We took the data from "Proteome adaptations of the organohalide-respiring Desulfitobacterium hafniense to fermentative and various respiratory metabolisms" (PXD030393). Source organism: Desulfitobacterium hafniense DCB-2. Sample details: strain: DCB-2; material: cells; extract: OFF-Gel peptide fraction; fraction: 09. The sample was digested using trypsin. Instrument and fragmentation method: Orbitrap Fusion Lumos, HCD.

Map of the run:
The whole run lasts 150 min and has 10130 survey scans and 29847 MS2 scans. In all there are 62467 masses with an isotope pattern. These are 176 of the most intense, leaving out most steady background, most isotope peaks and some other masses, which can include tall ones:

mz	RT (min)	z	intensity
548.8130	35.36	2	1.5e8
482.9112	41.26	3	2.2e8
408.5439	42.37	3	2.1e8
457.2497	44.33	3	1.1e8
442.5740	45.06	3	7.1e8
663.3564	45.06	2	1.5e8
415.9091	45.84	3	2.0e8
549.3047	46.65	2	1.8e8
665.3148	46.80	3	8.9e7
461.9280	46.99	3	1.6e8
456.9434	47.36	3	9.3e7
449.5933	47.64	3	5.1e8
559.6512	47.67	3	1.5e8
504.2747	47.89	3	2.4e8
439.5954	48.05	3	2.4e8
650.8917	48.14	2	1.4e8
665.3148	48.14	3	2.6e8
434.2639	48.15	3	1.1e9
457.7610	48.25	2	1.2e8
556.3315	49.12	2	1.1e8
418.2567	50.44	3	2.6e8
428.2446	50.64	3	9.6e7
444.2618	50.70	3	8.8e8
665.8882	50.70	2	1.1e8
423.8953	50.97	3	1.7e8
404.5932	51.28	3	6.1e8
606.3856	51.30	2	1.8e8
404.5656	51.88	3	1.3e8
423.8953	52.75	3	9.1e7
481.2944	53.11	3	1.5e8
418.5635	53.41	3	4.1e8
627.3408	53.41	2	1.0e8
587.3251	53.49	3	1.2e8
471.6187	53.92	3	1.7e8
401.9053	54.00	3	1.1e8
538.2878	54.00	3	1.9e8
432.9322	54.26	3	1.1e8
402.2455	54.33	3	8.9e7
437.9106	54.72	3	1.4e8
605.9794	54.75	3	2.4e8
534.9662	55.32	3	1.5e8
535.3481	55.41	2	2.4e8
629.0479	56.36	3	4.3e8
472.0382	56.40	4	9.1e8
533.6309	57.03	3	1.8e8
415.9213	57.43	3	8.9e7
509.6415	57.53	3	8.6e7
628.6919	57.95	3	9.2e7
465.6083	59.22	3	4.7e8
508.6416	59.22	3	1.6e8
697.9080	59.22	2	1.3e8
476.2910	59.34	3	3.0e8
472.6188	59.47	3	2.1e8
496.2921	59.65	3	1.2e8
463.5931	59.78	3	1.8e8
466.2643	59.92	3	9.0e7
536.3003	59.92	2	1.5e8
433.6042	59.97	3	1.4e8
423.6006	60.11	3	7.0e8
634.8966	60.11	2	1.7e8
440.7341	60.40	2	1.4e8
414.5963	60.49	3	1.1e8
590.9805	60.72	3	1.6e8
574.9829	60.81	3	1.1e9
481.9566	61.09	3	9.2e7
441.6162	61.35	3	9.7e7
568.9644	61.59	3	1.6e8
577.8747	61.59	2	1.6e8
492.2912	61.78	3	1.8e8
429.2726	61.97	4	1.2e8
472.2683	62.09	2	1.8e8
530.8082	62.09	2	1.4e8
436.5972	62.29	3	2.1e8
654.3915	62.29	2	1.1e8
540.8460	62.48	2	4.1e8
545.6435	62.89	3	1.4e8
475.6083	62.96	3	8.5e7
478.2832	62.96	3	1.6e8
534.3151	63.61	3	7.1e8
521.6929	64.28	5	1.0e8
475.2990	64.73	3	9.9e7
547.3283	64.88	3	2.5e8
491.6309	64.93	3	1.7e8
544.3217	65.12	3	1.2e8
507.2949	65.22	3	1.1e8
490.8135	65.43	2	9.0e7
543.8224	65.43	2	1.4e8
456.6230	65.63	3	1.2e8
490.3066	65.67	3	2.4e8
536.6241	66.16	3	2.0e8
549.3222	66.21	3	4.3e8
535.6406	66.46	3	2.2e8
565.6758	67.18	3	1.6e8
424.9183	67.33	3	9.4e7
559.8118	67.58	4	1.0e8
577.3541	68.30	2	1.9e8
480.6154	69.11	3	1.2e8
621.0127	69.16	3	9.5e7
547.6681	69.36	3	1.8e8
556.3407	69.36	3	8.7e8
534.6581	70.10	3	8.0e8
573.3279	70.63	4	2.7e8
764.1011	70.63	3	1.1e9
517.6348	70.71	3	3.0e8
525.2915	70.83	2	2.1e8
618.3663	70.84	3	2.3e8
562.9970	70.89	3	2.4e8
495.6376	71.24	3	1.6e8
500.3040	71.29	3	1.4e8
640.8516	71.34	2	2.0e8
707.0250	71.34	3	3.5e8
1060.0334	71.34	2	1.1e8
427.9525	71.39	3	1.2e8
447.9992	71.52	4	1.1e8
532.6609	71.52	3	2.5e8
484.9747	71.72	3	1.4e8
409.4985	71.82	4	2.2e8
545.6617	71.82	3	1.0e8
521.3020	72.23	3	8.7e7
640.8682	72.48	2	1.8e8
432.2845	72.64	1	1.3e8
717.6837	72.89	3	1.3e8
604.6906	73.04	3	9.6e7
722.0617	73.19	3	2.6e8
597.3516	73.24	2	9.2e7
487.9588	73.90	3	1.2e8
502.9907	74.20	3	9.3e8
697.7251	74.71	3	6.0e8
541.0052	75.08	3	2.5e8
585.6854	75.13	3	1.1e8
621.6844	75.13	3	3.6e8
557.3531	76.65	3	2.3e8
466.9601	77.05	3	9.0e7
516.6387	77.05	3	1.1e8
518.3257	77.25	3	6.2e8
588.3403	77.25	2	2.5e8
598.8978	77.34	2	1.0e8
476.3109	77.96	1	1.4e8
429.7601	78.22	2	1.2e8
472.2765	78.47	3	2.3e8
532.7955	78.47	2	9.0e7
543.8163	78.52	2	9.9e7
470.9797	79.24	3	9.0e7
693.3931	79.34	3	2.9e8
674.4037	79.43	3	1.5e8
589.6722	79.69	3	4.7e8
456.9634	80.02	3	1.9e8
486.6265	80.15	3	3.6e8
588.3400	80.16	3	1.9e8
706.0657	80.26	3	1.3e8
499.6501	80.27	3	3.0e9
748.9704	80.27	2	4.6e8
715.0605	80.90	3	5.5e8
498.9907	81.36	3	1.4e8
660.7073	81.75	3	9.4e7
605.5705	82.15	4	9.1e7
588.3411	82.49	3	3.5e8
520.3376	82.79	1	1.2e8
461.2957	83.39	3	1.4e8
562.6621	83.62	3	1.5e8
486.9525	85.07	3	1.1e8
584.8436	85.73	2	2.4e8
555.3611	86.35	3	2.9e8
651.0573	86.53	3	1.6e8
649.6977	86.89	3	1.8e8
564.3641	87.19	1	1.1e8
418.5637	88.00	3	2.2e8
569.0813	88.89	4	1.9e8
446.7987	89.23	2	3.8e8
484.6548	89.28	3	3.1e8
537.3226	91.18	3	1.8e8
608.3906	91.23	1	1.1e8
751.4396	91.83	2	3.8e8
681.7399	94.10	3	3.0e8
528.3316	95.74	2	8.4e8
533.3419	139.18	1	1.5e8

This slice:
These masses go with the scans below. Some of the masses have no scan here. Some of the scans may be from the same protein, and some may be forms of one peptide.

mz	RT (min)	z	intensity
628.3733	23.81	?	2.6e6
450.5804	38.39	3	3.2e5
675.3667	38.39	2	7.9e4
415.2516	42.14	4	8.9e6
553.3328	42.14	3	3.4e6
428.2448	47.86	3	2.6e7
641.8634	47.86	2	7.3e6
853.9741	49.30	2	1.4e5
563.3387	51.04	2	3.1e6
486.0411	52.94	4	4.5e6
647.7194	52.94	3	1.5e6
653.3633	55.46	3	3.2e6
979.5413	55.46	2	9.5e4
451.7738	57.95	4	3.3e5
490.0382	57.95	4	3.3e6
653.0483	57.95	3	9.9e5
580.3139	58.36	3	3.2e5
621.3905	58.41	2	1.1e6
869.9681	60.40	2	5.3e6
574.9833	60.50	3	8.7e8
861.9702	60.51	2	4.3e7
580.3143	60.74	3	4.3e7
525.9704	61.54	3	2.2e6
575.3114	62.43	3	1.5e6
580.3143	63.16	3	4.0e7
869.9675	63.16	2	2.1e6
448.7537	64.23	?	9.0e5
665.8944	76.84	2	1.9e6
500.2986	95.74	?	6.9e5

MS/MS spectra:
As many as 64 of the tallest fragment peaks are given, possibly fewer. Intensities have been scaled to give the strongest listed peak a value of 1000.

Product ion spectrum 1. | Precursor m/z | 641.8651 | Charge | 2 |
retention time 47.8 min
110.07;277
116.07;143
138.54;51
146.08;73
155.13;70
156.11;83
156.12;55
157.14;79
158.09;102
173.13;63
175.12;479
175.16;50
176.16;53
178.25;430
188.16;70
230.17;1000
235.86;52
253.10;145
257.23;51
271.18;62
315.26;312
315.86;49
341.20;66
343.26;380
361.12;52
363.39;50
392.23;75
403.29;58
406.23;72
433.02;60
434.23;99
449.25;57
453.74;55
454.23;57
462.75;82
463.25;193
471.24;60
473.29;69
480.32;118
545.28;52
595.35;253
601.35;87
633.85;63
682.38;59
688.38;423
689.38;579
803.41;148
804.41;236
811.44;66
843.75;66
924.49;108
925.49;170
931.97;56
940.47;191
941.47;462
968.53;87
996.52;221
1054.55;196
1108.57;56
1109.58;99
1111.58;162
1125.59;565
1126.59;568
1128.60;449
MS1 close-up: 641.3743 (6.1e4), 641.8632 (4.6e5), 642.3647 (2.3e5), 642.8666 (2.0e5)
Explained peaks:
y1: 175.12
y5: 473.29
y6: 601.35
y7: 688.38
y8: 803.41
y9: 940.47
b1: 343.26
b2: 480.32
b3: 595.35
b4: 682.38
b6^2: 434.23
b7: 924.49
b7^2: 462.75
y1-17: 158.09
y2-17: 271.18
b7-18^2: 453.74
b7-17^2: 454.23
a1: 315.26
imm. H: 110.07
tag ion: 230.17
Proposed sequence: (tmt)-LHDSQGGAIR [very high, 99%]
Protein: Sigma54 specific transcriptional regulator, Fis family (Dhaf_4608, B8FXK8)

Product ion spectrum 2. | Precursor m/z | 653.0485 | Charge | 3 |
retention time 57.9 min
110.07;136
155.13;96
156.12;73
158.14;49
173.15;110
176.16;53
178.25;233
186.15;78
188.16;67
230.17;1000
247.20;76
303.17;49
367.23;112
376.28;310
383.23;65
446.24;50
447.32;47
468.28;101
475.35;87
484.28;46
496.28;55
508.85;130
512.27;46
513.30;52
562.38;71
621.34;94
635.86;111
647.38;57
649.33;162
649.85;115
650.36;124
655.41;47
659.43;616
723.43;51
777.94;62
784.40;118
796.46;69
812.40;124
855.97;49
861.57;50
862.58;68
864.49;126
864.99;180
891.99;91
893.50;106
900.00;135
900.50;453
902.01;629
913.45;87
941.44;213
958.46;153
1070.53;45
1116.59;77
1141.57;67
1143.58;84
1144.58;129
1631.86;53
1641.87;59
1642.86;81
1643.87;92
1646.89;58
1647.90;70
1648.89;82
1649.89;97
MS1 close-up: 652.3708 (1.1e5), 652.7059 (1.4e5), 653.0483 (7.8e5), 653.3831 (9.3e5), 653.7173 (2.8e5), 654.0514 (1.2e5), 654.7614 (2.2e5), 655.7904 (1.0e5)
Explained peaks:
y1: 376.28
y2: 475.35
y3: 562.38
y4: 659.43
y5^2: 508.85
b1: 383.23
b2: 512.27
b3: 649.33
b4: 812.40
b5: 941.44
b6^2: 649.85
a2: 484.28
a3: 621.34
a4: 784.40
a5: 913.45
precursor-17^3: 647.38
imm. H: 110.07
tag ion: 230.17
b6^2 isotope: 650.36
Proposed sequence: (tmt)-H(ox)EHYEK(tmt)PSVK(tmt) [low, 45%]; or (tmt)-HEH(ox)YEK(tmt)PSVK(tmt) [very low, 30%]
Too few site-determining ions to place the modification firmly.
Protein: Small ribosomal subunit protein bS21 (rpsU, B8FUM7), if the peptide is right

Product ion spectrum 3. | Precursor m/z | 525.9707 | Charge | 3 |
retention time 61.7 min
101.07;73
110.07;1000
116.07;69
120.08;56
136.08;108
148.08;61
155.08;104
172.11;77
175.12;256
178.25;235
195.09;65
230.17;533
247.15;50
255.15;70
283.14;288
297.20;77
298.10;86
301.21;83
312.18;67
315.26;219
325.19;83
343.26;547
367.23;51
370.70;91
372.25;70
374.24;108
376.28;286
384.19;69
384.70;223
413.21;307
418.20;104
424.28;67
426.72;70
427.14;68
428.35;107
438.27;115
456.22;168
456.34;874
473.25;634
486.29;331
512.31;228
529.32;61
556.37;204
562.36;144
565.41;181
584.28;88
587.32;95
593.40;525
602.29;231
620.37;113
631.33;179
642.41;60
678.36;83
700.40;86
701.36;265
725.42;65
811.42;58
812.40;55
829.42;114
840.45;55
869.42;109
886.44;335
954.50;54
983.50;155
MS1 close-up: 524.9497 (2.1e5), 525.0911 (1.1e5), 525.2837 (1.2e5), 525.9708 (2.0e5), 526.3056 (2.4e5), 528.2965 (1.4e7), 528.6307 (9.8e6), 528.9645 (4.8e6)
Explained peaks:
y1: 175.12
y4: 473.25
y5: 602.29
y6: 701.36
y7: 829.42
y8: 886.44
y9: 983.50
b1: 343.26
b2: 456.34
b3: 593.40
b3^2: 297.20
b5^2: 374.24
b6^2: 438.27
y4-17: 456.22
y5-18: 584.28
y7-18: 811.42
y7-17: 812.40
y8-17: 869.42
a1: 315.26
a2: 428.35
a3: 565.41
internal PG: 155.08
internal PGQ: 283.14
imm. Q: 101.07
imm. H: 110.07
tag ion: 230.17
Proposed sequence: (tmt)-IIHPGQVEPSNR [very high, 99%]
Protein: Citryl-CoA lyase (Dhaf_3086, B8G048)

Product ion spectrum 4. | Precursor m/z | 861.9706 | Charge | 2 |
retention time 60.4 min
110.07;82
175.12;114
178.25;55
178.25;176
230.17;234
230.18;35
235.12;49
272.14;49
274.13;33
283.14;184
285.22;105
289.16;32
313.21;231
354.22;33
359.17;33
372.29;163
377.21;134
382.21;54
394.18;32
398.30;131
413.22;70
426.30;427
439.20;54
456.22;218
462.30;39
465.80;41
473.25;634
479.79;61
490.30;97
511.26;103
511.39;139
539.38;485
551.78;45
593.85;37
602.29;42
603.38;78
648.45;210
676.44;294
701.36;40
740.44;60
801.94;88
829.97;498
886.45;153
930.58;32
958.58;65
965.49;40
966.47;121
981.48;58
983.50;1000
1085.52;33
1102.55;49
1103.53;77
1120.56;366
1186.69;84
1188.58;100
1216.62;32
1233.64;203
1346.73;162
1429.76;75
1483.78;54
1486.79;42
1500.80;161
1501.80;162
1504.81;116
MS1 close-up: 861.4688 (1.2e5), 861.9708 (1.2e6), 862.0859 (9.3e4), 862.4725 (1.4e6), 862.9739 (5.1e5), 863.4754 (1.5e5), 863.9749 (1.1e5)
Relative to scan 3, the neutral mass is about 147.04 Da heavier. Recurring here: scan 3's y1, y4, y5, y6, y8 and y9. Moved by the same mass: that scan's b1 to 490.30 (b2 here), b2 to 603.38 (b3 here), b3 to 740.44 (b4 here).
Explained peaks:
y1: 175.12
y2: 289.16
y4: 473.25
y5: 602.29
y6: 701.36
y8: 886.45
y9: 983.50
y10: 1120.56
y11: 1233.64
y12: 1346.73
b1: 377.21
b2: 490.30
b3: 603.38
b4: 740.44
y2-17: 272.14
y3-17: 359.17
y4-17: 456.22
y9-18: 965.49
y9-17: 966.47
y10-18: 1102.55
y10-17: 1103.53
y10-18^2: 551.78
y11-17: 1216.62
b2-64: 426.30
b3-64: 539.38
b4-64: 676.44
b7-64: 958.58
b9-64: 1186.69
a2: 462.30
precursor-64^2: 829.97
internal HP: 235.12
internal PGQ: 283.14
internal PGQV: 382.21
internal PGQVE: 511.26
imm. H: 110.07
tag ion: 230.17
Proposed sequence: (tmt)-M(ox)IIHPGQVEPSNR [very high, 99%]
Protein: Citryl-CoA lyase (Dhaf_3086, B8G048)

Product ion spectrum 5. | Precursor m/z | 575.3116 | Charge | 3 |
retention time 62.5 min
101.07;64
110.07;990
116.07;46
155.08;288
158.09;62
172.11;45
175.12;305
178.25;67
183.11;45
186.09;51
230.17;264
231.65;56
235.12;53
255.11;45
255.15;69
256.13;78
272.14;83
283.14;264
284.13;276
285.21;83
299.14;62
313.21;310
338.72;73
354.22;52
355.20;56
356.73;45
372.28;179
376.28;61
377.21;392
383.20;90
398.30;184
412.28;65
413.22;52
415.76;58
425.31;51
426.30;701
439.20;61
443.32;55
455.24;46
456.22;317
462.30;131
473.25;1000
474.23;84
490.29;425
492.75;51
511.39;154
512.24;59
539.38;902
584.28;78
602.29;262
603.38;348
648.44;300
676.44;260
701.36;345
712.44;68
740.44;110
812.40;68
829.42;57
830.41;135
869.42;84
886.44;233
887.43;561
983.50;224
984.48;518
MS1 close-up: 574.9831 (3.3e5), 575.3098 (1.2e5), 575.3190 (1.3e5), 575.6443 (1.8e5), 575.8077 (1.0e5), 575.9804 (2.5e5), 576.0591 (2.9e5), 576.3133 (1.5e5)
Against scan 4, this peptide measures about 0.99 Da heavier. The peaks in common include that scan's b1, b2, b3, b4, y1, y4, y5 and y6. Shifted by that mass: that scan's y8 to 887.43, y9 to 984.48.
Explained peaks:
y1: 175.12
y4: 473.25
y5: 602.29
y6: 701.36
y7: 830.41
y8: 887.43
y9: 984.48
y9^2: 492.75
b1: 377.21
b2: 490.29
b3: 603.38
b4: 740.44
y1-17: 158.09
y2-17: 272.14
y4-18: 455.24
y4-17: 456.22
y5-18: 584.28
y7-18: 812.40
y8-18: 869.42
b2-64: 426.30
b3-64: 539.38
b4-64: 676.44
a2: 462.30
a4: 712.44
internal PG: 155.08
internal HP: 235.12
internal PGQ(deam): 284.13
internal PSN: 299.14
internal PGQ(deam)V: 383.20
internal PGQ(deam)VE: 512.24
imm. H: 110.07
tag ion: 230.17
Proposed sequence: (tmt)-M(ox)IIHPGQ(deam)VEPSNR [high, 95%]
Protein: Citryl-CoA lyase (Dhaf_3086, B8G048)

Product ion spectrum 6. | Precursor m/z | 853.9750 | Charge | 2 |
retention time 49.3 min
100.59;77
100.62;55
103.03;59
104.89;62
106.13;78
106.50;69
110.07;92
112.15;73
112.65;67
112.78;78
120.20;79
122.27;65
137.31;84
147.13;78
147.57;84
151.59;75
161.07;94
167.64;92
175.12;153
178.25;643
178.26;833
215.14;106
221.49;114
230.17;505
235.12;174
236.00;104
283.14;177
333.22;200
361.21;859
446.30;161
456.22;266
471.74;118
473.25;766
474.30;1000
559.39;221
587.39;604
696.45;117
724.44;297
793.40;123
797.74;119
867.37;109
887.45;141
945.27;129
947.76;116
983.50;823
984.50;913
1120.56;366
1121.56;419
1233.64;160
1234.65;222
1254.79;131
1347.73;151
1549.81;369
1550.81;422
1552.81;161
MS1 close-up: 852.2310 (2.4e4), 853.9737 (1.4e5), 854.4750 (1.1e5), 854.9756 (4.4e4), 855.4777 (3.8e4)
Relative to scan 4, the neutral mass is about 15.99 Da lighter. Recurring here: scan 4's y1, y4, y9, y10 and y11. Moved by the same mass: that scan's b1 to 361.21, b2 to 474.30, b3 to 587.39, b4 to 724.44.
Explained peaks:
y1: 175.12
y4: 473.25
y9: 983.50
y10: 1120.56
y11: 1233.64
b1: 361.21
b2: 474.30
b3: 587.39
b4: 724.44
y4-17: 456.22
a1: 333.22
a2: 446.30
a3: 559.39
a4: 696.45
internal HP: 235.12
internal PGQ: 283.14
imm. H: 110.07
tag ion: 230.17
y9 isotope: 984.50
y10 isotope: 1121.56
y11 isotope: 1234.65
Proposed sequence: (tmt)-MIIHPGQVEPSNR [very high, 99%]
Protein: Citryl-CoA lyase (Dhaf_3086, B8G048)

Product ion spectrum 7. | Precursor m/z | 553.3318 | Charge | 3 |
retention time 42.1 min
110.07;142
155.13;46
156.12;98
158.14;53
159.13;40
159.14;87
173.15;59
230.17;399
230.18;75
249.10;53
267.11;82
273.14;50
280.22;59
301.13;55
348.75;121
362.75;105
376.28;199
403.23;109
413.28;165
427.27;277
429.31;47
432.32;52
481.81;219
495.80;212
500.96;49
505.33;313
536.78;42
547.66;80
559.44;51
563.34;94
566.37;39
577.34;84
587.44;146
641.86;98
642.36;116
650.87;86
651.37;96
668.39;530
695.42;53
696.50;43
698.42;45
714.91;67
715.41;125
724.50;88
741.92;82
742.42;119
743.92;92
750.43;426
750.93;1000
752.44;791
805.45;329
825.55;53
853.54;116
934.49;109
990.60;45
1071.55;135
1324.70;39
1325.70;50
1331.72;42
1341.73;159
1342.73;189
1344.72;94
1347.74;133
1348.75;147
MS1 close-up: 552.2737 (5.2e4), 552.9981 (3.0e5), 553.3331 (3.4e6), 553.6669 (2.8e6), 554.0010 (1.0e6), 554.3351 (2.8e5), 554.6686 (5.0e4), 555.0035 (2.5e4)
Explained peaks:
y1: 376.28
y2: 505.33
y3: 668.39
y4: 805.45
y4^2: 403.23
y5: 934.49
y6: 1071.55
b1: 587.44
b2: 724.50
b2^2: 362.75
b3: 853.54
b3^2: 427.27
b4: 990.60
b4^2: 495.80
b5^2: 577.34
b6^2: 641.86
y3-17: 651.37
a1: 559.44
a2: 696.50
a3: 825.55
imm. H: 110.07
tag ion: 230.17
b6^2 isotope: 642.36
Proposed sequence: (tmt)-K(tmt)HEHYEK(tmt) [very high, 99%]
Protein: Small ribosomal subunit protein bS21 (rpsU, B8FUM7)

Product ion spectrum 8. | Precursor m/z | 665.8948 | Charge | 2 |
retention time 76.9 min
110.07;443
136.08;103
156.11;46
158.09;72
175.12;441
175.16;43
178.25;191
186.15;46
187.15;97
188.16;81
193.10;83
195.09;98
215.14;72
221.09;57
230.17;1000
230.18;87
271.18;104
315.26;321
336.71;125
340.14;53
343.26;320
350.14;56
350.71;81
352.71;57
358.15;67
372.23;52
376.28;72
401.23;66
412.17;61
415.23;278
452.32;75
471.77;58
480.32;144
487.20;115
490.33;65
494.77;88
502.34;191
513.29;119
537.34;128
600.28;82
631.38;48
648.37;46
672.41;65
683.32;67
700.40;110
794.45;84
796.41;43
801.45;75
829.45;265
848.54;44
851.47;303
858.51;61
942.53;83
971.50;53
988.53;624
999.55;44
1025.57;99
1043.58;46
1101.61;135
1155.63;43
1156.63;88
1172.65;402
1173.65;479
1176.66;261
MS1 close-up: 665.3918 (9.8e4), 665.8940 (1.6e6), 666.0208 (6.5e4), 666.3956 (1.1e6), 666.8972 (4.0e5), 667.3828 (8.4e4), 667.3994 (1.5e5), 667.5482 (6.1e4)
Explained peaks:
y1: 175.12
y4: 502.34
y5: 631.38
y6: 794.45
y7: 851.47
y8: 988.53
y8^2: 494.77
b1: 343.26
b2: 480.32
b3: 537.34
b4: 700.40
b4^2: 350.71
b5: 829.45
b5^2: 415.23
b6: 942.53
b6^2: 471.77
b7: 1043.58
y1-17: 158.09
y2-17: 271.18
y3-17: 372.23
y8-17: 971.50
b7-18: 1025.57
b7-18^2: 513.29
a1: 315.26
a2: 452.32
a4: 672.41
a5: 801.45
internal LT-28: 187.15
internal GY-28: 193.10
internal HG: 195.09
internal LT: 215.14
internal GY: 221.09
internal GYE: 350.14
internal HGY: 358.15
internal HGYE: 487.20
imm. H: 110.07
imm. Y: 136.08
tag ion: 230.17
Proposed sequence: (tmt)-IHGYELTLR [very high, 99%]
Protein: Ferrous iron transport protein B (Dhaf_0292, B8G0U1)

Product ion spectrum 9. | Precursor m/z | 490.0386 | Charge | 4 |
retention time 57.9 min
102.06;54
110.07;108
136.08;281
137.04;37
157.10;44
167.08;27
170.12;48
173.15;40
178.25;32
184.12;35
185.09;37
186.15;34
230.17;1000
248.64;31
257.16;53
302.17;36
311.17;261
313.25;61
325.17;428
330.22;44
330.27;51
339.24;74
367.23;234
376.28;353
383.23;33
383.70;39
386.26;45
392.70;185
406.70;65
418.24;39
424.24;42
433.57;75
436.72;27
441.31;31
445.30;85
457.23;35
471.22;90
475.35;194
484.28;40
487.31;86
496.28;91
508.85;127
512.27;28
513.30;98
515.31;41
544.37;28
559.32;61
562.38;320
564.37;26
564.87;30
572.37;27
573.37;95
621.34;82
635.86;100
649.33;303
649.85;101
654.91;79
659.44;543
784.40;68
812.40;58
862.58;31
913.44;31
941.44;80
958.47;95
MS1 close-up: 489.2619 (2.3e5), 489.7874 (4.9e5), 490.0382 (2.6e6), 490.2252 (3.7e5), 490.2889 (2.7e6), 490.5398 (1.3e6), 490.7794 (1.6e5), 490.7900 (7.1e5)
Explained peaks:
y1: 376.28
y2: 475.35
y3: 562.38
y4: 659.44
y4^2: 330.22
y5^2: 508.85
y6^2: 573.37
y7^2: 654.91
b1: 367.23
b1^2: 184.12
b2: 496.28
b2^2: 248.64
b3: 649.33
b3^2: 325.17
b4: 812.40
b4^2: 406.70
b5: 941.44
b5^2: 471.22
b6^2: 649.85
b6^3: 433.57
y3-18: 544.37
y6-18^2: 564.37
a1: 339.24
a3: 621.34
a4: 784.40
a5: 913.44
internal PS-28: 157.10
internal PS-18: 167.08
internal PS: 185.09
internal EK(tmt): 487.31
imm. E: 102.06
imm. H: 110.07
imm. Y: 136.08
tag ion: 230.17
y6-18^2 isotope: 564.87
Proposed sequence: (tmt)-HEH(ox)YEK(tmt)PSVK(tmt) [high, 90%]
Protein: Small ribosomal subunit protein bS21 (rpsU, B8FUM7)

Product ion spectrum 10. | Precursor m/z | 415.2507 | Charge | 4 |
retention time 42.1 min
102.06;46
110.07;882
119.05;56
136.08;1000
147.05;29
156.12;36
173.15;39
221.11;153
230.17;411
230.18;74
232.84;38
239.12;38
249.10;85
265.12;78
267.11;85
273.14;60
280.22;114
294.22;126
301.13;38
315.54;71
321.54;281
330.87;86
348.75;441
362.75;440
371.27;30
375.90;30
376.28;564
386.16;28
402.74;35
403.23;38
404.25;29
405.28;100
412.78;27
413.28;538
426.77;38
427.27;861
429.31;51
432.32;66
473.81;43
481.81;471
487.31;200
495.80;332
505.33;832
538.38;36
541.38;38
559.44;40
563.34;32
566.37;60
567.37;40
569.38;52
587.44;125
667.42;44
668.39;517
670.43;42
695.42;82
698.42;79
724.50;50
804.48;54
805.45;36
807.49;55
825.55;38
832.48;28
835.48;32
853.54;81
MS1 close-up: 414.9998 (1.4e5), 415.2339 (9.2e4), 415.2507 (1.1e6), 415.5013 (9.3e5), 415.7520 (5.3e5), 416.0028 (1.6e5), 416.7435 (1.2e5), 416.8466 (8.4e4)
Same neutral mass as scan 7, at another charge and at about the same time. Recurring here: scan 7's b3, b3^2, b4^2, y1, y2, y3, y4 and y4^2.
Explained peaks:
y1: 376.28
y2: 505.33
y3: 668.39
y4: 805.45
y4^2: 403.23
b1: 587.44
b1^2: 294.22
b2: 724.50
b2^2: 362.75
b3: 853.54
b3^2: 427.27
b4^2: 495.80
b4^3: 330.87
y2-18: 487.31
a1: 559.44
a3: 825.55
internal HE-28: 239.12
internal HE-18: 249.10
internal HE: 267.11
internal HY-28: 273.14
internal HY: 301.13
imm. E: 102.06
imm. H: 110.07
imm. Y: 136.08
tag ion: 230.17
Proposed sequence: (tmt)-K(tmt)HEHYEK(tmt) [very high, 99%]
Protein: Small ribosomal subunit protein bS21 (rpsU, B8FUM7)

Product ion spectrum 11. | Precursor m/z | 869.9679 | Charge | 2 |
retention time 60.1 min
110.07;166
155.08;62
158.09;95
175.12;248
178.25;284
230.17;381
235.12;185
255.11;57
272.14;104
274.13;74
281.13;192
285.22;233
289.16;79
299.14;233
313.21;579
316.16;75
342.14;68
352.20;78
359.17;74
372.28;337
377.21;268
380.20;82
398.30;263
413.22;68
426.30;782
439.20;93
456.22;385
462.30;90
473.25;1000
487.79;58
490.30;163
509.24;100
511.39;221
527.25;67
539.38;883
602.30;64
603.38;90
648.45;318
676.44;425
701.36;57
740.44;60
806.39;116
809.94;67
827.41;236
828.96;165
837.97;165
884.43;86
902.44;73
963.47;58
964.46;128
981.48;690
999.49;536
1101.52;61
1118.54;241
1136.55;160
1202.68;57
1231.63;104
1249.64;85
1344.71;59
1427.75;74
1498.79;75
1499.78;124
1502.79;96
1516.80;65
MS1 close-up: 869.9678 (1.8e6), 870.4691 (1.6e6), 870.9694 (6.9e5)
Explained peaks:
y1: 175.12
y2: 289.16
y4: 473.25
y5: 602.30
y6: 701.36
y9: 999.49
y10: 1136.55
y11: 1249.64
b1: 377.21
b2: 490.30
b3: 603.38
b4: 740.44
y1-17: 158.09
y2-17: 272.14
y3-17: 359.17
y4-17: 456.22
y9-18: 981.48
y10-18: 1118.54
y11-18: 1231.63
y12-18: 1344.71
b2-64: 426.30
b3-64: 539.38
b4-64: 676.44
b9-64: 1202.68
a2: 462.30
precursor-64^2: 837.97
internal P(ox)GQ: 299.14
internal P(ox)GQVE: 527.25
imm. H: 110.07
tag ion: 230.17
Proposed sequence: (tmt)-M(ox)IIHP(ox)GQVEPSNR [very low, 35%]
Protein: Citryl-CoA lyase (Dhaf_3086, B8G048), if the peptide is right

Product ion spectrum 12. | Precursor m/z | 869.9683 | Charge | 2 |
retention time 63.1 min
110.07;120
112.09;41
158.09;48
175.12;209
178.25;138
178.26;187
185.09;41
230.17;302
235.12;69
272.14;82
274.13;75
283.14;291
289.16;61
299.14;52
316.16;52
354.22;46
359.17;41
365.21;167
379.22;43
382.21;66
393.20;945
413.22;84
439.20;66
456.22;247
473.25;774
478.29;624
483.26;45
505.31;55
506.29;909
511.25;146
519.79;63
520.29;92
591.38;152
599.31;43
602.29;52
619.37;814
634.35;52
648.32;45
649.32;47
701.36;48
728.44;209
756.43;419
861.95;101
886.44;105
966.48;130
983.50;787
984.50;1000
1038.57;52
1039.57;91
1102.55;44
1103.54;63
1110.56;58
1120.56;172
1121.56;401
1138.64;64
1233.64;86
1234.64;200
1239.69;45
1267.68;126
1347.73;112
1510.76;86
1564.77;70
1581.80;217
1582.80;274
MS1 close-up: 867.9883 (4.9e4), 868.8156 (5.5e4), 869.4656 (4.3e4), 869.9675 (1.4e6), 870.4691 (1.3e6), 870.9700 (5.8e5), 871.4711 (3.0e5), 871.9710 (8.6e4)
Compared with scan 6, this peptide measures about 31.99 Da heavier. Recurring here: that scan's y1, y4, y9, y10 and y11. Shifted by that mass: scan 6's b1 to 393.20, b2 to 506.29, b3 to 619.37, b4 to 756.43.
Explained peaks:
y1: 175.12
y2: 289.16
y4: 473.25
y5: 602.29
y6: 701.36
y8: 886.44
y9: 983.50
y10: 1120.56
y11: 1233.64
b1: 393.20
b2: 506.29
b3: 619.37
b4: 756.43
b7: 1038.57
b7^2: 519.79
y1-17: 158.09
y2-17: 272.14
y3-17: 359.17
y4-17: 456.22
y9-17: 966.48
y10-18: 1102.55
a1: 365.21
a2: 478.29
a3: 591.38
a4: 728.44
internal PS: 185.09
internal HP: 235.12
internal PGQ: 283.14
internal PSN: 299.14
internal PGQV: 382.21
internal PGQVE: 511.25
imm. H: 110.07
imm. R-17: 112.09
tag ion: 230.17
Proposed sequence: (tmt)-M(diox)IIHPGQVEPSNR [high, 90%]
Protein: Citryl-CoA lyase (Dhaf_3086, B8G048)

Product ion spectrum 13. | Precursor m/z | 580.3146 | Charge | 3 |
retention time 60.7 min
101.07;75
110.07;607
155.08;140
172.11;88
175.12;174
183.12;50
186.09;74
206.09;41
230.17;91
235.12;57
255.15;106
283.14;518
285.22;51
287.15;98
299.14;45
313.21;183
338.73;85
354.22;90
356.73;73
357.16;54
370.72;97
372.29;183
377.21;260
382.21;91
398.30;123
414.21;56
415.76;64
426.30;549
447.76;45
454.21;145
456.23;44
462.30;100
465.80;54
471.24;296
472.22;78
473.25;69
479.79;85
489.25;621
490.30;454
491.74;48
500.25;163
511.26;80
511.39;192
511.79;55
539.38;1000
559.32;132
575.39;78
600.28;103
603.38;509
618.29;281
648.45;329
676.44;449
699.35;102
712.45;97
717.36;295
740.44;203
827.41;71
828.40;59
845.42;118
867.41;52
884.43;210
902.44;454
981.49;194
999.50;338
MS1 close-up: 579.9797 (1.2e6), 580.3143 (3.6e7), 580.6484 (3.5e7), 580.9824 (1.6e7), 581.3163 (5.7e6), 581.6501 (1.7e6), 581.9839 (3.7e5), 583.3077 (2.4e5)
Relative to scan 4, the neutral mass is about 16.00 Da heavier. The peaks in common include scan 4's b1, b2, b3, b4 and y1. Moved by the same mass: that scan's y4 to 489.25, y5 to 618.29, y6 to 717.36, y8 to 902.44, y9 to 999.50.
Explained peaks:
y1: 175.12
y4: 489.25
y5: 618.29
y6: 717.36
y7: 845.42
y8: 902.44
y9: 999.50
y9^2: 500.25
b1: 377.21
b2: 490.30
b3: 603.38
b4: 740.44
b4^2: 370.72
b6^2: 447.76
b7^2: 511.79
y4-18: 471.24
y4-17: 472.22
y5-18: 600.28
y6-18: 699.35
y7-18: 827.41
y7-18^2: 414.21
y8-18: 884.43
y9-18: 981.49
y9-17^2: 491.74
b2-64: 426.30
b3-64: 539.38
b4-64: 676.44
a2: 462.30
a3: 575.39
a4: 712.45
internal PG: 155.08
internal GQ: 186.09
internal HP: 235.12
internal PGQ: 283.14
internal PGQV: 382.21
internal PGQVE: 511.26
imm. Q: 101.07
imm. H: 110.07
tag ion: 230.17
Proposed sequence: (tmt)-M(ox)IIHPGQVEP(ox)SNR [moderate, 70%]
Protein: Citryl-CoA lyase (Dhaf_3086, B8G048), if the peptide is right

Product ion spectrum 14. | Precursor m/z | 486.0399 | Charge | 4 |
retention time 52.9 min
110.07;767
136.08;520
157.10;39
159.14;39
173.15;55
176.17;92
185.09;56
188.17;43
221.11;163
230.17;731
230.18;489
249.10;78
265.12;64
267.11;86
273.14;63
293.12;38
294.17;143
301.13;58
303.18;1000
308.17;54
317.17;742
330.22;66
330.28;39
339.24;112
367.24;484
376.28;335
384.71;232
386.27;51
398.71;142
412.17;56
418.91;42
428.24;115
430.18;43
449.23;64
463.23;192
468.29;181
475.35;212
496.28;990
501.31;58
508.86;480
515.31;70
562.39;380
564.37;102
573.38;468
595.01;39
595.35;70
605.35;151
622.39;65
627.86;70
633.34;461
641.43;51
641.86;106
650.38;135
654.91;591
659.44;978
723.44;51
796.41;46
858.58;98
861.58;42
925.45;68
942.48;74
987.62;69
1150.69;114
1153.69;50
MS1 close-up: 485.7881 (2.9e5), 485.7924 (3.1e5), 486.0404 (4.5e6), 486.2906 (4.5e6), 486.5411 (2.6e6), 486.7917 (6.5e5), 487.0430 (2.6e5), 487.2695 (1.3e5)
Against scan 9, the neutral mass is about 15.99 Da lighter. Shared peaks include scan 9's y1, y2, y3, y4, y4^2, y5^2, y6^2 and y7^2. Shifted by that mass, divided by the ion's charge: that scan's b3 to 633.34, b3^2 to 317.17, b4 to 796.41, b4^2 to 398.71, b5 to 925.45.
Explained peaks:
y1: 376.28
y2: 475.35
y3: 562.39
y4: 659.44
y4^2: 330.22
y5^2: 508.86
y6^2: 573.38
y7^2: 654.91
y8^2: 723.44
b1: 367.24
b2: 496.28
b3: 633.34
b3^2: 317.17
b4: 796.41
b4^2: 398.71
b5: 925.45
b5^2: 463.23
b6^2: 641.86
b6^3: 428.24
y4-18: 641.43
y6-18^2: 564.37
b3-18^2: 308.17
a1: 339.24
a2: 468.29
a3: 605.35
internal PS-28: 157.10
internal PS: 185.09
internal EH-18: 249.10
internal YE-28: 265.12
internal EH: 267.11
internal HY-28: 273.14
internal YE: 293.12
internal HY: 301.13
internal EHY-18: 412.17
internal EHY: 430.18
internal YEK(tmt): 650.38
imm. H: 110.07
imm. Y: 136.08
tag ion: 230.17
Proposed sequence: (tmt)-HEHYEK(tmt)PSVK(tmt) [very high, 99%]
Protein: Small ribosomal subunit protein bS21 (rpsU, B8FUM7)

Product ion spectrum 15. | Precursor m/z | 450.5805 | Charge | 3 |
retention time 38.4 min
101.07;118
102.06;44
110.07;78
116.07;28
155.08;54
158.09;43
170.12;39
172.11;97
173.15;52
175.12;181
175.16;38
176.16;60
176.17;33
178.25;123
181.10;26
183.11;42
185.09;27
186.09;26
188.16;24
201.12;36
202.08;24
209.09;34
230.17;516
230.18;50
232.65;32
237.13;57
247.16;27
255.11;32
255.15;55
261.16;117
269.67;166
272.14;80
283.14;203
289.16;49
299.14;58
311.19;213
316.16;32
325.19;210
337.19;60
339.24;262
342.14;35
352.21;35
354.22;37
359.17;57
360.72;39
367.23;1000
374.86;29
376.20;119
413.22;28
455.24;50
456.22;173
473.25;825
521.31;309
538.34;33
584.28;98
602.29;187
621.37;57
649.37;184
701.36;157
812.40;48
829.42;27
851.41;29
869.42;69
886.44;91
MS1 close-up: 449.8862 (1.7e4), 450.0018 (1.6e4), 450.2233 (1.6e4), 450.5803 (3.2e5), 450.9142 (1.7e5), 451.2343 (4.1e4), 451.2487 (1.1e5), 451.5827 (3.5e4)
Against scan 3, the neutral mass is about 226.17 Da lighter. Shared peaks include scan 3's y1, y4, y5, y6, y7 and y8. Shifted by that mass, divided by the ion's charge: that scan's b3 to 367.23 (b1 here), b5^2 to 261.16 (b3^2 here), b6^2 to 325.19 (b4^2 here).
Explained peaks:
y1: 175.12
y2: 289.16
y3: 376.20
y4: 473.25
y4^2: 237.13
y5: 602.29
y6: 701.36
y7: 829.42
y8: 886.44
b1: 367.23
b2^2: 232.65
b3: 521.31
b3^2: 261.16
b4: 649.37
b4^2: 325.19
y1-17: 158.09
y2-17: 272.14
y3-17: 359.17
y4-18: 455.24
y4-17: 456.22
y5-18: 584.28
y7-17: 812.40
y8-17: 869.42
a1: 339.24
a4: 621.37
internal PG: 155.08
internal PS: 185.09
internal GQ: 186.09
internal SN: 202.08
internal PGQ: 283.14
internal PSN: 299.14
imm. Q: 101.07
imm. E: 102.06
imm. H: 110.07
tag ion: 230.17
Proposed sequence: (tmt)-HPGQVEPSNR [very high, 99%]
Protein: Citryl-CoA lyase (Dhaf_3086, B8G048)

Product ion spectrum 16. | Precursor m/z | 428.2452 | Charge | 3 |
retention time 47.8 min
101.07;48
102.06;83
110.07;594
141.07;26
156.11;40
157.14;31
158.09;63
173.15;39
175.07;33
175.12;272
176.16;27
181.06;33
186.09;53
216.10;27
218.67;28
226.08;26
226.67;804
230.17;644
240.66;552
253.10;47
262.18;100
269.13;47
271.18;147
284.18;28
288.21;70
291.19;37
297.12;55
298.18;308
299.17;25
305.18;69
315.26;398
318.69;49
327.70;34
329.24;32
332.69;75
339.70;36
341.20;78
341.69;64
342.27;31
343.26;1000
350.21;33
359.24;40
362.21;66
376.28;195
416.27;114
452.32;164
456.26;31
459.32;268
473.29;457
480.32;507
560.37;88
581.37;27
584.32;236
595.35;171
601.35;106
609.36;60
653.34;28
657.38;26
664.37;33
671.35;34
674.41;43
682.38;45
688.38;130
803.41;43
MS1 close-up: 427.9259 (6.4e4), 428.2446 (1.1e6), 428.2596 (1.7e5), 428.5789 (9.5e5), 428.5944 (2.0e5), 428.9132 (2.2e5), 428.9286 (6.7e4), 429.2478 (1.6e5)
Same neutral mass as scan 1, in a different charge state and at about the same time. Shared peaks include that scan's b2, b3, b4, y1, y5, y6, y7 and y8.
Explained peaks:
y1: 175.12
y2: 288.21
y3: 359.24
y4: 416.27
y5: 473.29
y6: 601.35
y7: 688.38
y8: 803.41
b1: 343.26
b2: 480.32
b2^2: 240.66
b3: 595.35
b3^2: 298.18
b4: 682.38
b4^2: 341.69
y1-17: 158.09
y2-17: 271.18
y5-17: 456.26
y6-17: 584.32
y7-17: 671.35
b4-18: 664.37
b4-18^2: 332.69
a1: 315.26
a2: 452.32
internal QG: 186.09
internal SQ: 216.10
internal HD: 253.10
internal GGAI: 299.17
imm. Q: 101.07
imm. H: 110.07
tag ion: 230.17
Proposed sequence: (tmt)-LHDSQGGAIR [very high, 99%]
Protein: Sigma54 specific transcriptional regulator, Fis family (Dhaf_4608, B8FXK8)

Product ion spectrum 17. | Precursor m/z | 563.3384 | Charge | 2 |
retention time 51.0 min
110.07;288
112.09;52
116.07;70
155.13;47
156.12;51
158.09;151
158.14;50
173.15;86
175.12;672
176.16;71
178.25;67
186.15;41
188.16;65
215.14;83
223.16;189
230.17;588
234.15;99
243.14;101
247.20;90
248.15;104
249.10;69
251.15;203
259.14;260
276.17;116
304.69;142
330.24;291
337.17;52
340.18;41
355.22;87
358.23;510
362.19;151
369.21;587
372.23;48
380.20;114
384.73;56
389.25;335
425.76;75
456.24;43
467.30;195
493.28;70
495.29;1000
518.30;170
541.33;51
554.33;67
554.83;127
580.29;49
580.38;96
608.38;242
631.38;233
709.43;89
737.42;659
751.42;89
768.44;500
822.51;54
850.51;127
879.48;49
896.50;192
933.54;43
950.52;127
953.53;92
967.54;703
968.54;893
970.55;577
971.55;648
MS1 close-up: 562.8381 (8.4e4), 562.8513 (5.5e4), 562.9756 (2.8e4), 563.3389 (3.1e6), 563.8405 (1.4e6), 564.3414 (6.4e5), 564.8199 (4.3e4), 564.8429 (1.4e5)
Explained peaks:
y1: 175.12
y2: 276.17
y3: 389.25
y4: 518.30
y5: 631.38
y6: 768.44
y6^2: 384.73
b1: 358.23
b2: 495.29
b3: 608.38
b4: 737.42
b4^2: 369.21
b5: 850.51
b5^2: 425.76
y1-17: 158.09
y2-17: 259.14
y3-17: 372.23
y6-17: 751.42
b6-18: 933.54
a1: 330.24
a2: 467.30
a3: 580.38
a4: 709.43
a5: 822.51
precursor-18^2: 554.33
precursor-17^2: 554.83
internal IT: 215.14
internal HI-28: 223.16
internal IE: 243.14
internal HI: 251.15
internal HIE-18: 362.19
internal HIE: 380.20
internal HIEI: 493.28
imm. H: 110.07
imm. R-17: 112.09
tag ion: 230.17
Proposed sequence: (tmt)-QHIEITR [very high, 99%]
Protein: Tryptophan--tRNA ligase (trpS, B8FS34)

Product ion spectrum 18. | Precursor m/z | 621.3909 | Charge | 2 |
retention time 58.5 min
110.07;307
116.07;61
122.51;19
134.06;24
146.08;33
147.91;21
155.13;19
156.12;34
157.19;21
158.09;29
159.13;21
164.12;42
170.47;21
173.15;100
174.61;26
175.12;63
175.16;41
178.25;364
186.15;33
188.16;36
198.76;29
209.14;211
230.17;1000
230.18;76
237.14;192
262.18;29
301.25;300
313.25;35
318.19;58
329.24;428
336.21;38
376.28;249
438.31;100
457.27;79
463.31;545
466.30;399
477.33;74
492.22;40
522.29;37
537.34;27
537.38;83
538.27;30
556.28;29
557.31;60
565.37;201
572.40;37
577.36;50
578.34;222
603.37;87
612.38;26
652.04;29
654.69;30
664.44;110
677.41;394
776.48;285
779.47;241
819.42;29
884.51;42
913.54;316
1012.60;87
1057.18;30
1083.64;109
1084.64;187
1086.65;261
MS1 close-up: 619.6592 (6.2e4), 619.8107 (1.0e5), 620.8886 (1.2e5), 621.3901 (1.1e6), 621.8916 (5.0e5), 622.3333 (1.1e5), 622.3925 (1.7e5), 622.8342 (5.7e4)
Explained peaks:
y1: 376.28
y2: 463.31
y3: 578.34
y4: 677.41
y5: 776.48
y6: 913.54
y6^2: 457.27
b1: 329.24
b2: 466.30
b3: 565.37
b4: 664.44
b5: 779.47
a1: 301.25
a2: 438.31
a3: 537.38
precursor-18^2: 612.38
internal HV-28: 209.14
internal HV: 237.14
internal HVV: 336.21
imm. H: 110.07
tag ion: 230.17
Proposed sequence: (tmt)-VHVVDSK(tmt) [very high, 99%]
Protein: DegV family protein (Dhaf_2314, B8FTB1)

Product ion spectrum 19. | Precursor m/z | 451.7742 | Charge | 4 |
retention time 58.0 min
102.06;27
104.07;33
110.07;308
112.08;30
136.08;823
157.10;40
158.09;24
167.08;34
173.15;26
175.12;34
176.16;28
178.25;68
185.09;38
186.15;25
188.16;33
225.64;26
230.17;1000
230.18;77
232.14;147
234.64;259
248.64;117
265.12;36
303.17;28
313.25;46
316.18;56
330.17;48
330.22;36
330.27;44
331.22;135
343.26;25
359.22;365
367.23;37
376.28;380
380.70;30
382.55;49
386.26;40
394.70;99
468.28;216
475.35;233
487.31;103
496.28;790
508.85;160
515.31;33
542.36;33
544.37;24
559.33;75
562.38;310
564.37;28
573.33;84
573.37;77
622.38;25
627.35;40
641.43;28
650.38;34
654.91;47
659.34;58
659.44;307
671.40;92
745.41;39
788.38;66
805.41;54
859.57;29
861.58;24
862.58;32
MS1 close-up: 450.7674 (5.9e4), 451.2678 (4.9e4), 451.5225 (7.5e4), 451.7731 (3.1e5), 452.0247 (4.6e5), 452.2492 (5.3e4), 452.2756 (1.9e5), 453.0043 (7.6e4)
Relative to scan 14, the neutral mass is about 137.06 Da lighter. The peaks in common include scan 14's y1, y2, y3, y4, y4^2, y5^2, y6^2 and y7^2. Shifted by that mass, divided by the ion's charge: scan 14's b2 to 359.22 (b1 here), b3 to 496.28 (b2 here), b3^2 to 248.64 (b2^2 here), b4 to 659.34 (b3 here), b4^2 to 330.17 (b3^2 here).
Explained peaks:
y1: 376.28
y2: 475.35
y3: 562.38
y4: 659.44
y4^2: 330.22
y5^2: 508.85
y6^2: 573.37
y7^2: 654.91
b1: 359.22
b2: 496.28
b2^2: 248.64
b3: 659.34
b3^2: 330.17
b4: 788.38
b4^2: 394.70
b5^2: 573.33
b5^3: 382.55
y3-18: 544.37
y4-18: 641.43
y6-18^2: 564.37
a1: 331.22
a2: 468.28
internal PS-28: 157.10
internal PS-18: 167.08
internal PS: 185.09
internal EK(tmt): 487.31
internal K(tmt)PS: 542.36
internal YEK(tmt): 650.38
internal EK(tmt)PS: 671.40
imm. E: 102.06
imm. H: 110.07
imm. Y: 136.08
tag ion: 230.17
Proposed sequence: (tmt)-EHYEK(tmt)PSVK(tmt) [very high, 99%]
Protein: Small ribosomal subunit protein bS21 (rpsU, B8FUM7)

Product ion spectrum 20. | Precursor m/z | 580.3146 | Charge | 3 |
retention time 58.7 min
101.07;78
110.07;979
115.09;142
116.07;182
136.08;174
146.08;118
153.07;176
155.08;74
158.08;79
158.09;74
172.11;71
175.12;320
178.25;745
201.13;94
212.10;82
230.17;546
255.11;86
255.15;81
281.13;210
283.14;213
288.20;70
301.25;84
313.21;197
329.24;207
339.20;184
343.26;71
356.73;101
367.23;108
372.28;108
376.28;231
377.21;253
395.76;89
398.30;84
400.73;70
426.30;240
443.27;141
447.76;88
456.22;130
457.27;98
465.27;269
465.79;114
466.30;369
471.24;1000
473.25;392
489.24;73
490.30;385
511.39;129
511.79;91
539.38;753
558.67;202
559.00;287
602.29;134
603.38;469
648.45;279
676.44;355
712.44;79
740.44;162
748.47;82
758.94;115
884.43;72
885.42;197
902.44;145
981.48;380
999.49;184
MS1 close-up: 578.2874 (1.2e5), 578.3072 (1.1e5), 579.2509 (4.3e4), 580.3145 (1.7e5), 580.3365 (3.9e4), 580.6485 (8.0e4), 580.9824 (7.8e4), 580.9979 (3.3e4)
Explained peaks: no ion series assigned
Proposed sequence: unassigned

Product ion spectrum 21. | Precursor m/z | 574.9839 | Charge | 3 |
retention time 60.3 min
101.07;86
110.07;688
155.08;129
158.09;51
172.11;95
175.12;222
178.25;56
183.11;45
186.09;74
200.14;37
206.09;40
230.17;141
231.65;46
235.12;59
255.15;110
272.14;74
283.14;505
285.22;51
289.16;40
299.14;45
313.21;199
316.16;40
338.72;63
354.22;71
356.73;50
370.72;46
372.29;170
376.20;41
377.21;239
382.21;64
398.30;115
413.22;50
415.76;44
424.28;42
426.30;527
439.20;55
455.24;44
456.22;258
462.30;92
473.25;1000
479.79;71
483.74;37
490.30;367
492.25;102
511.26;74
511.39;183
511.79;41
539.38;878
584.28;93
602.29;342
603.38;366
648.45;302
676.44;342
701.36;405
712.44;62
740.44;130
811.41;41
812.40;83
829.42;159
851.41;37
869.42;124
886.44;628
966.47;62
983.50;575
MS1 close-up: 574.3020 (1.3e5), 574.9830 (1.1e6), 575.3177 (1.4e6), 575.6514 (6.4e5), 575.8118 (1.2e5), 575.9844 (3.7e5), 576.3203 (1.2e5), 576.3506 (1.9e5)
Same neutral mass as scan 4, in a different charge state and at about the same time. Shared peaks include scan 4's b4, y1, y2, y4, y5, y6, y8 and y9.
Explained peaks:
y1: 175.12
y2: 289.16
y3: 376.20
y4: 473.25
y5: 602.29
y6: 701.36
y7: 829.42
y8: 886.44
y9: 983.50
y9^2: 492.25
b1: 377.21
b2: 490.30
b3: 603.38
b4: 740.44
b4^2: 370.72
b7^2: 511.79
y1-17: 158.09
y2-17: 272.14
y4-18: 455.24
y4-17: 456.22
y5-18: 584.28
y7-18: 811.41
y7-17: 812.40
y8-17: 869.42
y9-17: 966.47
y9-17^2: 483.74
b2-64: 426.30
b3-64: 539.38
b4-64: 676.44
a2: 462.30
a4: 712.44
internal PG: 155.08
internal GQ: 186.09
internal HP: 235.12
internal PGQ: 283.14
internal PSN: 299.14
internal PGQV: 382.21
internal PGQVE: 511.26
imm. Q: 101.07
imm. H: 110.07
tag ion: 230.17
Proposed sequence: (tmt)-M(ox)IIHPGQVEPSNR [very high, 99%]
Protein: Citryl-CoA lyase (Dhaf_3086, B8G048)

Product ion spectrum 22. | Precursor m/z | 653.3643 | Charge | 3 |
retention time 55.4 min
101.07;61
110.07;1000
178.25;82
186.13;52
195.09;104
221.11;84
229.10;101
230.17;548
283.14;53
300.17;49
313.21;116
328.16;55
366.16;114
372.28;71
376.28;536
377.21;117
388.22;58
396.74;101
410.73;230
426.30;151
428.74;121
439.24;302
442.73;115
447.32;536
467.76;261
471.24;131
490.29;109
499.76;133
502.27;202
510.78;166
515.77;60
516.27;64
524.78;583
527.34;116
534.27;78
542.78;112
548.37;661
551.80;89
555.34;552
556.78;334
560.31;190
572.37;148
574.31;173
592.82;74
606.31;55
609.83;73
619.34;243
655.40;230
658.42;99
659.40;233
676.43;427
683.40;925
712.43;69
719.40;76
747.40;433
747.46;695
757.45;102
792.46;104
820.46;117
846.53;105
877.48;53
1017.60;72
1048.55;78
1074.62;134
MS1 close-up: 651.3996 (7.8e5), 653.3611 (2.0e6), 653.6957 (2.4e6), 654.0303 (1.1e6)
Explained peaks:
y1: 376.28
y2: 447.32
y3: 548.37
y4: 676.43
y5: 747.46
y6: 846.53
y8: 1017.60
y9: 1074.62
b1: 377.21
b2: 490.29
b3: 619.34
b4: 747.40
b5^2: 442.73
b6^2: 471.24
b7^2: 499.76
b8^2: 556.78
b9^2: 606.31
y4-18: 658.42
y4-17: 659.40
b2-64: 426.30
b3-64: 555.34
b4-64: 683.40
b5-64: 820.46
b6-64: 877.48
b8-64: 1048.55
a4: 719.40
internal HG: 195.09
internal GGN: 229.10
internal GGNV: 328.16
internal HGGN: 366.16
imm. Q: 101.07
imm. H: 110.07
tag ion: 230.17
Proposed sequence: (tmt)-M(ox)LEQHGGNVAQTAK(tmt) [very high, 99%]
Protein: Sigma54 specific transcriptional regulator, Fis family (Dhaf_4608, B8FXK8)

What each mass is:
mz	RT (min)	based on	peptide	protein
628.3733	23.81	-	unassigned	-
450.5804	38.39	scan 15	(tmt)-HPGQVEPSNR	Citryl-CoA lyase (B8G048)
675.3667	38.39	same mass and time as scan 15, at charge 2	(tmt)-HPGQVEPSNR	Citryl-CoA lyase (B8G048)
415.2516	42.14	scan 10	(tmt)-K(tmt)HEHYEK(tmt)	rpsU
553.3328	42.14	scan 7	(tmt)-K(tmt)HEHYEK(tmt)	rpsU
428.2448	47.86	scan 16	(tmt)-LHDSQGGAIR	Sigma54 specific transcriptional regulator, Fis family (B8FXK8)
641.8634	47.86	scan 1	(tmt)-LHDSQGGAIR	Sigma54 specific transcriptional regulator, Fis family (B8FXK8)
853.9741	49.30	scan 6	(tmt)-MIIHPGQVEPSNR	Citryl-CoA lyase (B8G048)
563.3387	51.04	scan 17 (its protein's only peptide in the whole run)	(tmt)-QHIEITR	trpS (rests on one peptide)
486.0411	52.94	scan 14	(tmt)-HEHYEK(tmt)PSVK(tmt)	rpsU
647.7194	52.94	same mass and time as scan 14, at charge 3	(tmt)-HEHYEK(tmt)PSVK(tmt)	rpsU
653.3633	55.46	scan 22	(tmt)-M(ox)LEQHGGNVAQTAK(tmt)	Sigma54 specific transcriptional regulator, Fis family (B8FXK8)
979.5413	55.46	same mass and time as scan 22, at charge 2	(tmt)-M(ox)LEQHGGNVAQTAK(tmt)	Sigma54 specific transcriptional regulator, Fis family (B8FXK8)
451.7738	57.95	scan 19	(tmt)-EHYEK(tmt)PSVK(tmt)	rpsU
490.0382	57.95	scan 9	(tmt)-HEH(ox)YEK(tmt)PSVK(tmt)	rpsU
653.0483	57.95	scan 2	(tmt)-H(ox)EHYEK(tmt)PSVK(tmt) (only a guess)	rpsU, if the peptide is right
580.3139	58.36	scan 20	unassigned	-
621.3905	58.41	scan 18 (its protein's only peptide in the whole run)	(tmt)-VHVVDSK(tmt)	DegV family protein (B8FTB1) (rests on one peptide)
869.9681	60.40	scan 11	(tmt)-M(ox)IIHP(ox)GQVEPSNR (only a guess)	Citryl-CoA lyase (B8G048), if the peptide is right
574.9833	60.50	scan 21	(tmt)-M(ox)IIHPGQVEPSNR	Citryl-CoA lyase (B8G048)
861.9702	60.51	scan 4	(tmt)-M(ox)IIHPGQVEPSNR	Citryl-CoA lyase (B8G048)
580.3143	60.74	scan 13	(tmt)-M(ox)IIHPGQVEP(ox)SNR (uncertain)	Citryl-CoA lyase (B8G048), if the peptide is right
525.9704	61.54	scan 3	(tmt)-IIHPGQVEPSNR	Citryl-CoA lyase (B8G048)
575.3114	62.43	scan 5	(tmt)-M(ox)IIHPGQ(deam)VEPSNR	Citryl-CoA lyase (B8G048)
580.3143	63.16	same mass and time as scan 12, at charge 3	(tmt)-M(diox)IIHPGQVEPSNR	Citryl-CoA lyase (B8G048)
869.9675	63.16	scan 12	(tmt)-M(diox)IIHPGQVEPSNR	Citryl-CoA lyase (B8G048)
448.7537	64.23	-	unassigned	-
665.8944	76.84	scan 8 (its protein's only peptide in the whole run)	(tmt)-IHGYELTLR	Ferrous iron transport protein B (B8G0U1) (rests on one peptide)
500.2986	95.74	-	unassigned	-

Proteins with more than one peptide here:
- Scans 1, 16 and 22: 2 peptides of Sigma54 specific transcriptional regulator, Fis family (Dhaf_4608, B8FXK8). These scans cover residues 284-293 and 623-636 of its 666 residues.
- Scans 3, 4, 5, 6, 12, 15 and 21: 3 peptides of Citryl-CoA lyase (Dhaf_3086, B8G048). These scans cover residues 220-232 of its 295 residues. Scans 11 and 13 may belong here too.
- Scans 7, 9, 10, 14 and 19: 3 peptides of Small ribosomal subunit protein bS21 (rpsU, B8FUM7). These scans cover residues 34-44 of its 58 residues. Scan 2 may belong here too.